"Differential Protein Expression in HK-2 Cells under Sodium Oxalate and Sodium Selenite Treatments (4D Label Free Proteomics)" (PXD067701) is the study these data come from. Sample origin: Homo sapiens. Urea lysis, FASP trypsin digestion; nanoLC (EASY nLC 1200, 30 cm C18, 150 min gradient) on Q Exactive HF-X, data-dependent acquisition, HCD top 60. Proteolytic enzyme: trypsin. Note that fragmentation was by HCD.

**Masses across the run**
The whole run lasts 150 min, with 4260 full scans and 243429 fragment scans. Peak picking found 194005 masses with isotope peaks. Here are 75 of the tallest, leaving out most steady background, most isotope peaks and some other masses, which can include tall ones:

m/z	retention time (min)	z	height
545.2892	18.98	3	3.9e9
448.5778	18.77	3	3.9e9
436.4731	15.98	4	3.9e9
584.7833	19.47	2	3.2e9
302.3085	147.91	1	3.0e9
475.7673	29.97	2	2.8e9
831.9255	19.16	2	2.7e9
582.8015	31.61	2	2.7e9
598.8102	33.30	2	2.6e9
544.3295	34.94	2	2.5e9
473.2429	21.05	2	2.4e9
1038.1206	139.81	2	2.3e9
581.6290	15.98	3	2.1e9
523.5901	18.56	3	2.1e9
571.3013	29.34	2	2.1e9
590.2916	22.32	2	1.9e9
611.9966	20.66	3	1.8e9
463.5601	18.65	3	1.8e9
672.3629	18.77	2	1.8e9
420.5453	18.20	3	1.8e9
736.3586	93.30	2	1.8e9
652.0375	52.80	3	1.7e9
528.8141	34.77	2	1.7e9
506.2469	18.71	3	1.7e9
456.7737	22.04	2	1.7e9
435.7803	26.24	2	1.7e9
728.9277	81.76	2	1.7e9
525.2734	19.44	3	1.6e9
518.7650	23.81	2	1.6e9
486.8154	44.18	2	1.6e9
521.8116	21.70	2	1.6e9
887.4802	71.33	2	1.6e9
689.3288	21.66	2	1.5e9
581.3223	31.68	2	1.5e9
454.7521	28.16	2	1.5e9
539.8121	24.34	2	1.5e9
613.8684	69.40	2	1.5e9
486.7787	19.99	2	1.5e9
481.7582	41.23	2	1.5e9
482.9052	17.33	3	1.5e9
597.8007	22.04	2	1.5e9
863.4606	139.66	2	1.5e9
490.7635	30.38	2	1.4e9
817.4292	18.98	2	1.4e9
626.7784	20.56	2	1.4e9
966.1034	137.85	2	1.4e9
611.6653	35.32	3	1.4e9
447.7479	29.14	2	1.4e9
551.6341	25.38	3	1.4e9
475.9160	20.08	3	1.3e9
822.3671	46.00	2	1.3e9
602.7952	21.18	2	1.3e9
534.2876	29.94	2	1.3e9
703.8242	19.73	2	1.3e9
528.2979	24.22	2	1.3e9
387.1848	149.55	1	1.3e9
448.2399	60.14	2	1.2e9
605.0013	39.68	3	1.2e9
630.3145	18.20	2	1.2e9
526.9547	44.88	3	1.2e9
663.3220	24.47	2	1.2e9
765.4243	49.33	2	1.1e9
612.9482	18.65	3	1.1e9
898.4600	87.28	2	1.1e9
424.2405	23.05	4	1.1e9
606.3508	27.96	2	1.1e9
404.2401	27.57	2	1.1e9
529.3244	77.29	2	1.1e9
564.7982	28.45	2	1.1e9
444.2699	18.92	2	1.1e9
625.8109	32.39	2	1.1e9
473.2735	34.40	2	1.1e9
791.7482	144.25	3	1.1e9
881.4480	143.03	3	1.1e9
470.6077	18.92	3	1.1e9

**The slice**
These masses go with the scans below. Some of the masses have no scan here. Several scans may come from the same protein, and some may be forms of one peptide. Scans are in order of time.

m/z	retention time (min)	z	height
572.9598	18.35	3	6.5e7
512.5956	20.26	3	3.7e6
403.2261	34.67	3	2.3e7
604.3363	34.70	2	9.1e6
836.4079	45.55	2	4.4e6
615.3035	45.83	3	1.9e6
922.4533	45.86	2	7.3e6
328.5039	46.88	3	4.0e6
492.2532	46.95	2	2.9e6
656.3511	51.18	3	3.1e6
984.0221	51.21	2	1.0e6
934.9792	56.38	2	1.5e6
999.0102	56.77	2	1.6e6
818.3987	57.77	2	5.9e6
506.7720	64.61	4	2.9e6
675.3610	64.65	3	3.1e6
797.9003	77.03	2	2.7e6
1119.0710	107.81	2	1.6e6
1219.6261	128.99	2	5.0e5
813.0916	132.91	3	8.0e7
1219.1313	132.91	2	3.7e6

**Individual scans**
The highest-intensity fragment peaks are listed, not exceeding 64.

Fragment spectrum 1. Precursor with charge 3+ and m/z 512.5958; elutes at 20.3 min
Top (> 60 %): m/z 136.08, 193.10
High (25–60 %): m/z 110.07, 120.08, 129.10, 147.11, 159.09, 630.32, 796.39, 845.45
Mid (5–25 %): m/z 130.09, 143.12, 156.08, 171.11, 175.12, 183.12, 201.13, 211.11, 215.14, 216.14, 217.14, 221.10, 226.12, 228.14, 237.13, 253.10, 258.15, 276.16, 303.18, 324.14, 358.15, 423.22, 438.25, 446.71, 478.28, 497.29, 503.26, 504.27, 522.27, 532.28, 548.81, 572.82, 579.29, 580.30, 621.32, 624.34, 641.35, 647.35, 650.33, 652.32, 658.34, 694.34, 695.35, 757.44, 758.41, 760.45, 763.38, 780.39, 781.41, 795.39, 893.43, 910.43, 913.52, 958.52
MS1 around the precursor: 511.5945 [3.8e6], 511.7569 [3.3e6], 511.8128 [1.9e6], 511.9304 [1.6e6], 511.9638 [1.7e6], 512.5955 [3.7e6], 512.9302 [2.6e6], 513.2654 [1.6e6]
Annotation: {"147.11": "y1", "276.16": "y2", "630.32": "y5", "758.41": "y6", "845.45": "y7", "423.22": "y7^2", "958.52": "y8", "572.82": "y9^2", "658.34": "y11^2", "221.10": "b2", "129.10": "y1-18", "130.09": "y1-17", "258.15": "y2-18", "621.32": "y10-17^2", "193.10": "a2", "136.08": "Y immonium", "159.09": "W immonium"}
Plausible peptides:
1) GYGNWISKPQEEK, 99%
Protein: Double-stranded RNA-specific adenosine deaminase (ADAR, P55265)

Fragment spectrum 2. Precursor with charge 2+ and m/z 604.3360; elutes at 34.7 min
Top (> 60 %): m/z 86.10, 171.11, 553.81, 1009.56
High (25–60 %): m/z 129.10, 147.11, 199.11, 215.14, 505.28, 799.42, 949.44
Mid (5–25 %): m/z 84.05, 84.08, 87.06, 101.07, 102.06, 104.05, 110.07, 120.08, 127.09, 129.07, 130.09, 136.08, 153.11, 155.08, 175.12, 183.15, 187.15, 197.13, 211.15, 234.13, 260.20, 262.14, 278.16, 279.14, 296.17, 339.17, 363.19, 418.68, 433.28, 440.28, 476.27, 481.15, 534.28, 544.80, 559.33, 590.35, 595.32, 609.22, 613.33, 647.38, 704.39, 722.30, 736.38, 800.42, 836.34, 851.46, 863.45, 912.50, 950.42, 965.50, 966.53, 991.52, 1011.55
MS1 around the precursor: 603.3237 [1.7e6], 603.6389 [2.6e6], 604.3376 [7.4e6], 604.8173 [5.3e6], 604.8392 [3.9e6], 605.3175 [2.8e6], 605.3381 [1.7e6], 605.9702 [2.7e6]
Annotation: {"147.11": "y1", "262.14": "y2", "363.19": "y3", "476.27": "y4", "613.33": "y5", "799.42": "y6", "912.50": "y7", "1009.56": "y8", "505.28": "y8^2", "553.81": "y9^2", "199.11": "b2", "296.17": "b3", "595.32": "b5", "129.10": "y1-18", "130.09": "y1-17", "544.80": "y9-18^2", "278.16": "b3-18", "171.11": "a2", "183.15": "internal PI-28", "187.15": "internal LT-28", "197.13": "internal LT-18", "211.15": "internal PI", "215.14": "internal LT", "647.38": "internal PIWHL", "84.08": "K-17 immonium", "86.10": "L/I immonium", "110.07": "H immonium"}
Plausible peptides:
1) TPPIWHLTDK, 99%
Protein: Double-stranded RNA-specific adenosine deaminase (ADAR, P55265)

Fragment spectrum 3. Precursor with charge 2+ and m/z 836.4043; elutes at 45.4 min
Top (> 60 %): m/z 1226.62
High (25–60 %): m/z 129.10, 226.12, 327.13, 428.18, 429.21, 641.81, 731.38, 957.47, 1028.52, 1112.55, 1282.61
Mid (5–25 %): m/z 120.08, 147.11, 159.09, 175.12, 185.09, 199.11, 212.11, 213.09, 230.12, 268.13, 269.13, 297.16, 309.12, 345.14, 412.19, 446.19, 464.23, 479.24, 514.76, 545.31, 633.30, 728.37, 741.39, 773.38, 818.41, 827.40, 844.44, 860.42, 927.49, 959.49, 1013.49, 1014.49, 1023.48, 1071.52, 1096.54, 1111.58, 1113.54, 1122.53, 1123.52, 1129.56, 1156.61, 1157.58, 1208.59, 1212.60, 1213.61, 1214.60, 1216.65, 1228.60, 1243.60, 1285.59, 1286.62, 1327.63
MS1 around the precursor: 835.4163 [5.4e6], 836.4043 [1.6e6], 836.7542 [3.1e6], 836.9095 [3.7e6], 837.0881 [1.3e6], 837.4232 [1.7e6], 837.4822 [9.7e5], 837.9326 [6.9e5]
Annotation: {"147.11": "y1", "773.38": "y7", "844.44": "y8", "1028.52": "y10", "514.76": "y10^2", "1129.56": "y11", "1226.62": "y12", "1327.63": "y13", "728.37": "y14^2", "345.14": "b3", "446.19": "b4", "129.10": "y1-18", "1112.55": "y11-17", "1208.59": "y12-18", "327.13": "b3-18", "428.18": "b4-18", "827.40": "parent-18^2", "120.08": "F immonium"}
Plausible peptides:
1) ESQTPTPSATSFFSGK, 90%
Protein: Double-stranded RNA-specific adenosine deaminase (ADAR, P55265)

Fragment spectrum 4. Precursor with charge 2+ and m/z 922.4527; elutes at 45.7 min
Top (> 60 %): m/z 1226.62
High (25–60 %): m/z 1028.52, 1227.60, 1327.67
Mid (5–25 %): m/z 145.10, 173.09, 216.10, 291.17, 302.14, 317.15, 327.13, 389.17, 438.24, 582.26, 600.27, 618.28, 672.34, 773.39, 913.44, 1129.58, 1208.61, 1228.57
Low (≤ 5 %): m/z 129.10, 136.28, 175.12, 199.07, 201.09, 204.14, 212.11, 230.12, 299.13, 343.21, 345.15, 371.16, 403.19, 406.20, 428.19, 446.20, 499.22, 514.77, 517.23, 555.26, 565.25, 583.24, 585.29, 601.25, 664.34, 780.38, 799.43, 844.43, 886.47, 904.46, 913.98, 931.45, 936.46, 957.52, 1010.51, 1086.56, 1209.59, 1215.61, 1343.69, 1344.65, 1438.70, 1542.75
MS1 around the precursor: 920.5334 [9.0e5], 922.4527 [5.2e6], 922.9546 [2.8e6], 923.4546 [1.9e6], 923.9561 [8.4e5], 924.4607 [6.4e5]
Compared with scan 3, the neutral mass is about 172.10 Da heavier. The peaks in common include scan 3's y7, y8, y10, y10^2 and y12. Shifted by that mass: that scan's b3 to 517.23 (b5 here), b4 to 618.28 (b6 here).
Annotation: {"204.14": "y2", "291.17": "y3", "438.24": "y4", "672.34": "y6", "773.39": "y7", "844.43": "y8", "931.45": "y9", "1028.52": "y10", "514.77": "y10^2", "1226.62": "y12", "1327.67": "y13", "664.34": "y13^2", "1542.75": "y15", "173.09": "b2", "302.14": "b3", "389.17": "b4", "517.23": "b5", "618.28": "b6", "913.44": "b9", "129.10": "y1-18", "1010.51": "y10-18", "1208.61": "y12-18", "1209.59": "y12-17", "1438.70": "y14-17", "371.16": "b4-18", "499.22": "b5-18", "600.27": "b6-18", "601.25": "b6-17", "145.10": "a2", "201.09": "internal AE", "212.11": "internal QT-18", "216.10": "internal SQ", "230.12": "internal QT", "317.15": "internal SQT", "327.13": "internal ESQ-18", "345.15": "internal ESQ", "446.20": "internal ESQT"}
Plausible peptides:
1) TAESQTPTPSATSFFSGK, 99%
Protein: Double-stranded RNA-specific adenosine deaminase (ADAR, P55265)

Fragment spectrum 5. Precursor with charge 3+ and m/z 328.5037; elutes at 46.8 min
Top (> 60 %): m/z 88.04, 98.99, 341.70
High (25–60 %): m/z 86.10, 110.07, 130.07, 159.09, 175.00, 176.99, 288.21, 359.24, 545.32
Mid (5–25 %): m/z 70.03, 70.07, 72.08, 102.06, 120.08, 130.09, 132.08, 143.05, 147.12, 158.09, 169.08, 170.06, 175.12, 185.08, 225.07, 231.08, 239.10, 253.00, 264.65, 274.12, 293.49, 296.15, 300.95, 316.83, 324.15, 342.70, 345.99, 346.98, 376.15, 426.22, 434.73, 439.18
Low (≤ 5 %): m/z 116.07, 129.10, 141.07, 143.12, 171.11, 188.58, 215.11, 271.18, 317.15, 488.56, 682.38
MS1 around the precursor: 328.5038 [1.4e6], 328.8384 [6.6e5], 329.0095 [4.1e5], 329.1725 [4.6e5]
Annotation: {"175.12": "y1", "288.21": "y2", "359.24": "y3", "545.32": "y4", "682.38": "y5", "341.70": "y5^2", "434.73": "y6^2", "439.18": "b3", "158.09": "y1-17", "271.18": "y2-17", "264.65": "y4-17^2", "426.22": "y6-17^2", "88.04": "a1", "274.12": "a2", "296.15": "internal WH-28", "324.15": "internal WH", "86.10": "L/I immonium", "110.07": "H immonium", "159.09": "W immonium"}
Plausible peptides:
1) DWHWALR, 99%
Protein: Protein spinster homolog 1 (SPNS1, Q9H2V7) (or a close relative)

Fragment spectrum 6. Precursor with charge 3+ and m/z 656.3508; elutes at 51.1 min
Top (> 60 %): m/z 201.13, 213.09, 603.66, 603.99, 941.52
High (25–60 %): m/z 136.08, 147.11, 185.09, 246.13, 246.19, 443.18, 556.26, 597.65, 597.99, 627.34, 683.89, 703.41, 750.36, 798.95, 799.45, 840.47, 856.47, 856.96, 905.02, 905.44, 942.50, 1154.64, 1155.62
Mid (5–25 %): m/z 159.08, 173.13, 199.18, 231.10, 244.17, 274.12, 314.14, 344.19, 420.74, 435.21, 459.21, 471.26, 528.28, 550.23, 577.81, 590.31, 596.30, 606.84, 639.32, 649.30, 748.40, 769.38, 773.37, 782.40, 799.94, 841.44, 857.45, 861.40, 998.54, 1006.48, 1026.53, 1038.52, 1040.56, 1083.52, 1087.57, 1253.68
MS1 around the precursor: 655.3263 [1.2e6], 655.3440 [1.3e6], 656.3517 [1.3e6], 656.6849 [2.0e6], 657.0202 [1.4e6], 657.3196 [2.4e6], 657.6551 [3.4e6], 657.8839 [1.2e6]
Annotation: {"147.11": "y1", "246.19": "y2", "590.31": "y5", "703.41": "y6", "840.47": "y7", "420.74": "y7^2", "941.52": "y8", "471.26": "y8^2", "1040.56": "y9", "1154.64": "y10", "577.81": "y10^2", "1253.68": "y11", "627.34": "y11^2", "683.89": "y12^2", "748.40": "y13^2", "798.95": "y14^2", "856.47": "y15^2", "603.66": "y16^3", "159.08": "b2", "1026.53": "b10", "861.40": "b16^2", "314.14": "internal PDT", "344.19": "internal TEL", "443.18": "internal PDTE", "459.21": "internal DTEL", "556.26": "internal PDTEL", "603.99": "y16^3 13C", "799.45": "y14^2 13C"}
Plausible peptides:
1) SAPDTELVNVTHLNTEVK, 99%
Protein: Cyclin-dependent kinase 12 (CDK12, Q9NYV4)

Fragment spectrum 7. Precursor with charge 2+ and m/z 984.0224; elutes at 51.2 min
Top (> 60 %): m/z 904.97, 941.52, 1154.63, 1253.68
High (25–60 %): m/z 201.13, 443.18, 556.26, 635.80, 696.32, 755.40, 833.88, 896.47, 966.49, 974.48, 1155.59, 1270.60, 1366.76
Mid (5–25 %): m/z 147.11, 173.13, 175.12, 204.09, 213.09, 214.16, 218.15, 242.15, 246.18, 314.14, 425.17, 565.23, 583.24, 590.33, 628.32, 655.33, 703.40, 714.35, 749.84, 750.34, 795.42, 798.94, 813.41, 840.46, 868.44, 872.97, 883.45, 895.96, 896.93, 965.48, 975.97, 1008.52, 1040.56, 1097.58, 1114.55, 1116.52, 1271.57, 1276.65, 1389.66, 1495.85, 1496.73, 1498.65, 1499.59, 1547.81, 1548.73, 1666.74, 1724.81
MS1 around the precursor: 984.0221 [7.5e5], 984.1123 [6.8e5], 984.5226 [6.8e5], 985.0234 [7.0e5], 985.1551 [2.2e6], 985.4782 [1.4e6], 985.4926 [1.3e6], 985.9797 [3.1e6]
Same neutral mass as scan 6, at another charge and at about the same time. The peaks in common include scan 6's y2, y6, y7, y8, y9, y10, y11 and y14^2.
Annotation: {"147.11": "y1", "246.18": "y2", "703.40": "y6", "840.46": "y7", "941.52": "y8", "1040.56": "y9", "1154.63": "y10", "1253.68": "y11", "1366.76": "y12", "798.94": "y14^2", "904.97": "y16^2", "813.41": "b8", "895.96": "y16-18^2", "896.47": "y16-17^2", "583.24": "b6-18", "696.32": "b7-18", "314.14": "internal PDT", "556.26": "internal PDTEL", "655.33": "internal PDTELV"}
Plausible peptides:
1) SAPDTELVNVTHLNTEVK, 99%
Protein: Cyclin-dependent kinase 12 (CDK12, Q9NYV4)

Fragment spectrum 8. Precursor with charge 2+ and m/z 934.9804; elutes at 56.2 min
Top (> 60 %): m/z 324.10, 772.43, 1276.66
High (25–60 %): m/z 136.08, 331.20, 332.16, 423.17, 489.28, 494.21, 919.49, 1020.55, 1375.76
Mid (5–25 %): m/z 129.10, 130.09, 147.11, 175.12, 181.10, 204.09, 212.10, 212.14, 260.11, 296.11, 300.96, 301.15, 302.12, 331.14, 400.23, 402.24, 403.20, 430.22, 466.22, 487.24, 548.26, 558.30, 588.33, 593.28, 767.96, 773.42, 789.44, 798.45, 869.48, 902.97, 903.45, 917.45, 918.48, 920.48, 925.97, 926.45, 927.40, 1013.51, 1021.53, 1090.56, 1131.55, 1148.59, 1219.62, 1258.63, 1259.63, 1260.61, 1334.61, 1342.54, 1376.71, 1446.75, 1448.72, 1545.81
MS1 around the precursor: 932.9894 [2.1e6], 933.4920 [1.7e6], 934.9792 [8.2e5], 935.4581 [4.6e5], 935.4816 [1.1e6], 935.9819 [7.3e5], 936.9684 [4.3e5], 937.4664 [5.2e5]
Annotation: {"147.11": "y1", "331.20": "y3", "402.24": "y4", "489.28": "y5", "588.33": "y6", "772.43": "y8", "919.49": "y9", "1020.55": "y10", "1148.59": "y11", "1219.62": "y12", "1276.66": "y13", "1375.76": "y14", "1446.75": "y15", "1545.81": "y16", "773.42": "y16^2", "324.10": "b2", "423.17": "b3", "494.21": "b4", "593.28": "b5", "129.10": "y1-18", "130.09": "y1-17", "1131.55": "y11-17", "1258.63": "y13-18", "1259.63": "y13-17", "296.11": "a2", "925.97": "parent-18^2", "926.45": "parent-17^2", "260.11": "internal C[Carbamidomethyl]V", "332.16": "internal FPS", "430.22": "internal C[Carbamidomethyl]VAV", "136.08": "Y immonium"}
Plausible peptides:
1) YC[Carbamidomethyl]VAVGAQTFPSVSAPSK, 99%
Protein: Double-stranded RNA-specific adenosine deaminase (ADAR, P55265)

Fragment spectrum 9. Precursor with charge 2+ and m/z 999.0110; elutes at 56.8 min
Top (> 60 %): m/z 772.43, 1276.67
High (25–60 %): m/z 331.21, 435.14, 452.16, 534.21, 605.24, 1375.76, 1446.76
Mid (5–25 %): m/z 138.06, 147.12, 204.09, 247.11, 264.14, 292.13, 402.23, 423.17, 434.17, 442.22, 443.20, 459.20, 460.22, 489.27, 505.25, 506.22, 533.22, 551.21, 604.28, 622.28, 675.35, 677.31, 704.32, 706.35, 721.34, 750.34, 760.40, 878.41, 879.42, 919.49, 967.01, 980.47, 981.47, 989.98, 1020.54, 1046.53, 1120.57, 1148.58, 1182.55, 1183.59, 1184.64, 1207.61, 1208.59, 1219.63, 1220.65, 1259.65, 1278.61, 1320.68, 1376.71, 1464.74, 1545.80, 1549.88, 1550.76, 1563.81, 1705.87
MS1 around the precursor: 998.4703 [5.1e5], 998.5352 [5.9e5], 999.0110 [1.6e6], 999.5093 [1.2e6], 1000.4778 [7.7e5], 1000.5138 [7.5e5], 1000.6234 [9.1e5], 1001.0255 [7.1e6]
Relative to scan 8, this peptide measures about 128.06 Da heavier. Shared peaks include scan 8's y8, y9, y10, y11, y12, y13, y15 and y16. Shifted by that mass: scan 8's b2 to 452.16 (b3 here), b5 to 721.34 (b6 here).
Annotation: {"147.12": "y1", "402.23": "y4", "489.27": "y5", "772.43": "y8", "919.49": "y9", "1020.54": "y10", "1148.58": "y11", "1219.63": "y12", "1276.67": "y13", "1446.76": "y15", "1545.80": "y16", "1705.87": "y17", "292.13": "b2", "452.16": "b3", "721.34": "b6", "1259.65": "y13-17", "435.14": "b3-17", "533.22": "b4-18", "534.21": "b4-17", "605.24": "b5-17", "704.32": "b6-17", "264.14": "a2", "989.98": "parent-18^2"}
Plausible peptides:
1) QYC[Carbamidomethyl]VAVGAQTFPSVSAPSK, 99%
Protein: Double-stranded RNA-specific adenosine deaminase (ADAR, P55265)

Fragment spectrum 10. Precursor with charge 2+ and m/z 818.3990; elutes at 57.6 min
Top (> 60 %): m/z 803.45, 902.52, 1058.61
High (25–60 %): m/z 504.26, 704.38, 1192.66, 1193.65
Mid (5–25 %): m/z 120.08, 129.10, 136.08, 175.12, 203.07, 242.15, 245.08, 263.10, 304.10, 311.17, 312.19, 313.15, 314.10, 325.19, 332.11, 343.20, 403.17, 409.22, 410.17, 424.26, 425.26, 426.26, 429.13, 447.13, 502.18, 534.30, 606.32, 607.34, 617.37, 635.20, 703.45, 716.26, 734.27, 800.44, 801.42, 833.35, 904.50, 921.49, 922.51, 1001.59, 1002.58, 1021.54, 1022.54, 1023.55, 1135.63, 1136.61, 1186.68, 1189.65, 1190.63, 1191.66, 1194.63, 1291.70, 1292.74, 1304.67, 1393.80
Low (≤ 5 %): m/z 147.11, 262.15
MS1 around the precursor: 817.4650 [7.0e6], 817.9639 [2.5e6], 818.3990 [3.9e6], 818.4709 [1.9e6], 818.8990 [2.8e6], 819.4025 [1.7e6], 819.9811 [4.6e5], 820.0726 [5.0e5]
Annotation: {"175.12": "y1", "504.26": "y5", "704.38": "y7", "803.45": "y8", "902.52": "y9", "1001.59": "y10", "1058.61": "y11", "1189.65": "y12", "1304.67": "y13", "203.07": "b2", "332.11": "b3", "734.27": "b7", "833.35": "b8", "314.10": "b3-18", "429.13": "b4-18", "716.26": "b7-18", "245.08": "internal ED", "403.17": "internal DMGV"}
Plausible peptides:
1) DSEDMGVVVSLGTGNR, 99%
Protein: Double-stranded RNA-specific adenosine deaminase (ADAR, P55265)
Another precursor seems to contribute: GALTVGITNTVGSSISR (2+), giving b3 242.15, b4 343.20, y6 606.32, y10 1021.54

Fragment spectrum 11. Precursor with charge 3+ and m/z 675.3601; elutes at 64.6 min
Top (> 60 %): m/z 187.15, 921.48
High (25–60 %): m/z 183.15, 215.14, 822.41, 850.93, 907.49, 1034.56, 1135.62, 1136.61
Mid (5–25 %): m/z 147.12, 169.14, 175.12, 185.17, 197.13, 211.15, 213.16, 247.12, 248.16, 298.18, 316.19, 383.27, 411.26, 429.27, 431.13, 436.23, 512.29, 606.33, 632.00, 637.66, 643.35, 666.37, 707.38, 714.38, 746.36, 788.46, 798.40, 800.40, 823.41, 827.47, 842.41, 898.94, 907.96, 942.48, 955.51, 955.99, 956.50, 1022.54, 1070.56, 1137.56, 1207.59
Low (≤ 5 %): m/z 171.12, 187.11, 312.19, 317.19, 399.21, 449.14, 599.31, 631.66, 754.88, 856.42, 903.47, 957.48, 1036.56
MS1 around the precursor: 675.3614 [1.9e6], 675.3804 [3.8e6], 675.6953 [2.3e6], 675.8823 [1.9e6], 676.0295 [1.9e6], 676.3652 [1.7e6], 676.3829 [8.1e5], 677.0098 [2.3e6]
Annotation: {"175.12": "y1", "399.21": "y3", "512.29": "y4", "643.35": "y5", "714.38": "y6", "827.47": "y7", "955.51": "y8", "1070.56": "y9", "1207.59": "y10", "800.40": "y14^2", "850.93": "y15^2", "955.99": "y17^2", "637.66": "y17^3", "211.15": "b2", "599.31": "b11^2", "842.41": "y15-17^2", "898.94": "y16-17^2", "183.15": "a2", "956.50": "y17^2 13C"}
Plausible peptides:
1) LPLTGSTFHDQIAMLSHR, 99%
Protein: Double-stranded RNA-specific adenosine deaminase (ADAR, P55265)

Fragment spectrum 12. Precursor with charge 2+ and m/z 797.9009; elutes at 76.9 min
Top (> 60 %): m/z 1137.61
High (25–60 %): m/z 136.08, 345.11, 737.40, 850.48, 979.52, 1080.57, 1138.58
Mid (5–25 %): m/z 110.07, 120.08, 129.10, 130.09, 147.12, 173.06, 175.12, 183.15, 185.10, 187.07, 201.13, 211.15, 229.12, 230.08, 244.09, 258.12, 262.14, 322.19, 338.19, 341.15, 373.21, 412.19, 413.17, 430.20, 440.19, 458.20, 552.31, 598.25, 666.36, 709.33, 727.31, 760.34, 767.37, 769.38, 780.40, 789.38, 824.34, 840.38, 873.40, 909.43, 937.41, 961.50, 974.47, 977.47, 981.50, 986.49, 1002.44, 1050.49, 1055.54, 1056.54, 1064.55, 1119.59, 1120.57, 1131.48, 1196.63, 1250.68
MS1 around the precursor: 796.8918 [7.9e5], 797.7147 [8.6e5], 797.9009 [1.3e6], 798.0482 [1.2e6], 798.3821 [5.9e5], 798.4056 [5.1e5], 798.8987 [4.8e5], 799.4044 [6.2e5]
Annotation: {"175.12": "y1", "338.19": "y2", "552.31": "y4", "666.36": "y5", "737.40": "y6", "850.48": "y7", "979.52": "y8", "1080.57": "y9", "1137.61": "y10", "1250.68": "y11", "769.38": "y14^2", "230.08": "b3", "345.11": "b4", "458.20": "b5", "1119.59": "y10-18", "1120.57": "y10-17", "598.25": "b7-18", "840.38": "b9-18", "430.20": "a5", "789.38": "parent-17^2", "173.06": "internal GD", "201.13": "internal DL-28", "229.12": "internal DL", "136.08": "Y immonium"}
Plausible peptides:
1) GGDDLGTEIANTLYR, 99%
Protein: Exosome complex component RRP42 (EXOSC7, Q15024)

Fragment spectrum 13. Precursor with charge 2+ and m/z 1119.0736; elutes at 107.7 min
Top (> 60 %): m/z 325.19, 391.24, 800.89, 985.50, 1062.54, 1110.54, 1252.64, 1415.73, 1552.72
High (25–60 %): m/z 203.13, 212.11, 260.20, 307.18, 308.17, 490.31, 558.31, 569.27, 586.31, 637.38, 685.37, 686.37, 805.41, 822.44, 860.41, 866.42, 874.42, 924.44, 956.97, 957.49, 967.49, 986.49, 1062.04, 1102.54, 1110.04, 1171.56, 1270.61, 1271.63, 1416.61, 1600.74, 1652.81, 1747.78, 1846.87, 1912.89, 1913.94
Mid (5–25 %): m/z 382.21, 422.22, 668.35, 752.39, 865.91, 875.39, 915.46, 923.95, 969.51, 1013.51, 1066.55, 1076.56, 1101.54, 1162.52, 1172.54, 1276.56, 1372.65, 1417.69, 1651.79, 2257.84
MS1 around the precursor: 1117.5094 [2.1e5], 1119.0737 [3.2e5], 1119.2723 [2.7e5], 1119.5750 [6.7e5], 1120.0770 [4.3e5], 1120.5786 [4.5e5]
Annotation: {"260.20": "y2", "391.24": "y3", "490.31": "y4", "637.38": "y5", "752.39": "y6", "967.49": "y8", "1066.55": "y9", "1252.64": "y11", "1552.72": "y13", "1651.79": "y14", "956.97": "y17^2", "1013.51": "y18^2", "1062.04": "y19^2", "212.11": "b2", "325.19": "b3", "382.21": "b4", "586.31": "b6", "685.37": "b7", "822.44": "b8", "985.50": "b9", "1171.56": "b11", "1270.61": "b12", "1600.74": "b15", "800.89": "b15^2", "1747.78": "b16", "874.42": "b16^2", "1846.87": "b17", "923.95": "b17^2", "307.18": "b3-18", "308.17": "b3-17", "569.27": "b6-17", "668.35": "b7-17", "805.41": "b8-17", "865.91": "b16-17^2", "1110.04": "parent-18^2", "1110.54": "parent-17^2", "924.44": "b17^2 13C", "1062.54": "y19^2 13C", "1652.81": "y14 13C"}
Plausible peptides:
1) NPLGGFVHYGEVTNDFVMLK, 99%
Protein: Large ribosomal subunit protein uL3 (RPL3, P39023)

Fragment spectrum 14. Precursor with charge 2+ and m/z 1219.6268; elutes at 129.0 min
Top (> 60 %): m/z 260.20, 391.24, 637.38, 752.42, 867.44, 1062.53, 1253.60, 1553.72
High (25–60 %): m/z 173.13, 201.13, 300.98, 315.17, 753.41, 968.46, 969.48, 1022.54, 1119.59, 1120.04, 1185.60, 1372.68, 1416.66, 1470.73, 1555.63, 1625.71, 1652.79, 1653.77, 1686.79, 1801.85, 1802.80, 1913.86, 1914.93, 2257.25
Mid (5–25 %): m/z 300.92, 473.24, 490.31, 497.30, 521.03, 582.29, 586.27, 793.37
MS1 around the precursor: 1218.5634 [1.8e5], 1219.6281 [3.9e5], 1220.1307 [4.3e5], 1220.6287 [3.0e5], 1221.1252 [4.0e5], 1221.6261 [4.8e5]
Compared with scan 13, this peptide measures about 201.11 Da heavier. The peaks in common include scan 13's y2, y3, y4 and y5. Shifted by that mass: that scan's b15 to 1801.85 (b17 here).
Annotation: {"260.20": "y2", "391.24": "y3", "490.31": "y4", "637.38": "y5", "867.44": "y7", "968.46": "y8", "1253.60": "y11", "1416.66": "y12", "1553.72": "y13", "1652.79": "y14", "1062.53": "y19^2", "201.13": "b2", "315.17": "b3", "1022.54": "b10", "1185.60": "b11", "1470.73": "b14", "1686.79": "b16", "1801.85": "b17", "173.13": "a2"}
Plausible peptides:
1) SINPLGGFVHYGEVTN[Deamidated]DFVMLK, 90%
Protein: Large ribosomal subunit protein uL3 (RPL3, P39023)

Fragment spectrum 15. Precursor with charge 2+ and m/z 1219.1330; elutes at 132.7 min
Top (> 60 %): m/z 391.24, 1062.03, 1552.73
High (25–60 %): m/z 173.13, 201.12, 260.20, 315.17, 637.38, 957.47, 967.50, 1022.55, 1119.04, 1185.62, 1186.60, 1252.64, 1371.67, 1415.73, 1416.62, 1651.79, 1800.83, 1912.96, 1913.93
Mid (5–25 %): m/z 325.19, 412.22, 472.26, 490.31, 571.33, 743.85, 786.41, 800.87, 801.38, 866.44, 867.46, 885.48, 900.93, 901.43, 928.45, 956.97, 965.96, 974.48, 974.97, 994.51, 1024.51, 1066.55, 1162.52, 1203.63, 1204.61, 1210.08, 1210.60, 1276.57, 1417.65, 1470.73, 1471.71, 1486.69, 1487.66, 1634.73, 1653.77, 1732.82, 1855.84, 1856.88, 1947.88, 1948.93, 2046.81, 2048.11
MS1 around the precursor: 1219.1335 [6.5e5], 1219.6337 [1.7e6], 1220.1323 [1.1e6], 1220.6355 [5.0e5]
Compared with scan 14, the neutral mass is about 0.99 Da lighter. Recurring here: scan 14's b3, b10, b11, b14, y2, y3, y4 and y5. Shifted by that mass: scan 14's b17 to 1800.83, y7 to 866.44, y11 to 1252.64, y13 to 1552.73, y14 to 1651.79.
Annotation: {"260.20": "y2", "391.24": "y3", "490.31": "y4", "637.38": "y5", "866.44": "y7", "967.50": "y8", "1066.55": "y9", "1252.64": "y11", "1552.73": "y13", "1651.79": "y14", "928.45": "y16^2", "1912.96": "y17", "956.97": "y17^2", "1062.03": "y19^2", "1119.04": "y20^2", "201.12": "b2", "315.17": "b3", "412.22": "b4", "786.41": "b8", "885.48": "b9", "1022.55": "b10", "1185.62": "b11", "1371.67": "b13", "1470.73": "b14", "1800.83": "b17", "900.93": "b17^2", "974.48": "b18^2", "867.46": "b9-18", "965.96": "b18-17^2", "173.13": "a2", "1210.60": "parent-17^2", "325.19": "internal INP", "571.33": "internal PLGGFV", "901.43": "b17^2 13C", "957.47": "y17^2 13C"}
Plausible peptides:
1) SINPLGGFVHYGEVTNDFVMLK, 99%
Protein: Large ribosomal subunit protein uL3 (RPL3, P39023)

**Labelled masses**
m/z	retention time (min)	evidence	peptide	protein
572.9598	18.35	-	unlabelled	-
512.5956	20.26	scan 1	GYGNWISKPQEEK	ADAR
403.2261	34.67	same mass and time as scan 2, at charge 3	TPPIWHLTDK	ADAR
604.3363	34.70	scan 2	TPPIWHLTDK	ADAR
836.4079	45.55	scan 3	ESQTPTPSATSFFSGK	ADAR
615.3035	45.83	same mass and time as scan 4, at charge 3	TAESQTPTPSATSFFSGK	ADAR
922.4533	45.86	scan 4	TAESQTPTPSATSFFSGK	ADAR
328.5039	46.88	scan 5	DWHWALR	SPNS1 (or a close relative)
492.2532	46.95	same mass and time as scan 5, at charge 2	DWHWALR	SPNS1 (or a close relative)
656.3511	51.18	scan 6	SAPDTELVNVTHLNTEVK	CDK12
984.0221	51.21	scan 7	SAPDTELVNVTHLNTEVK	CDK12
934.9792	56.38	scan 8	YC[Carbamidomethyl]VAVGAQTFPSVSAPSK	ADAR
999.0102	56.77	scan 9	QYC[Carbamidomethyl]VAVGAQTFPSVSAPSK	ADAR
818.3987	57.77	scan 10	DSEDMGVVVSLGTGNR	ADAR
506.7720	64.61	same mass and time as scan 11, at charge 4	LPLTGSTFHDQIAMLSHR	ADAR
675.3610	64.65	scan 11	LPLTGSTFHDQIAMLSHR	ADAR
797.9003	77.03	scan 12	GGDDLGTEIANTLYR	EXOSC7
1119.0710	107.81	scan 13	NPLGGFVHYGEVTNDFVMLK	RPL3
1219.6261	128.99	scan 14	SINPLGGFVHYGEVTN[Deamidated]DFVMLK	RPL3
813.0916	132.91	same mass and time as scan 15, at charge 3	SINPLGGFVHYGEVTNDFVMLK	RPL3
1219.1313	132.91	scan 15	SINPLGGFVHYGEVTNDFVMLK	RPL3

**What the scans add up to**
- Scans 1, 2, 3, 4, 8, 9, 10 and 11: 8 peptides of Double-stranded RNA-specific adenosine deaminase (ADAR, P55265). These scans cover residues 349-358, 596-613, 647-665, 833-850, 877-892 and 1207-1219 of its 1226 residues.
- Scans 13, 14 and 15: 2 peptides of Large ribosomal subunit protein uL3 (RPL3, P39023). These scans cover residues 313-334 of its 403 residues.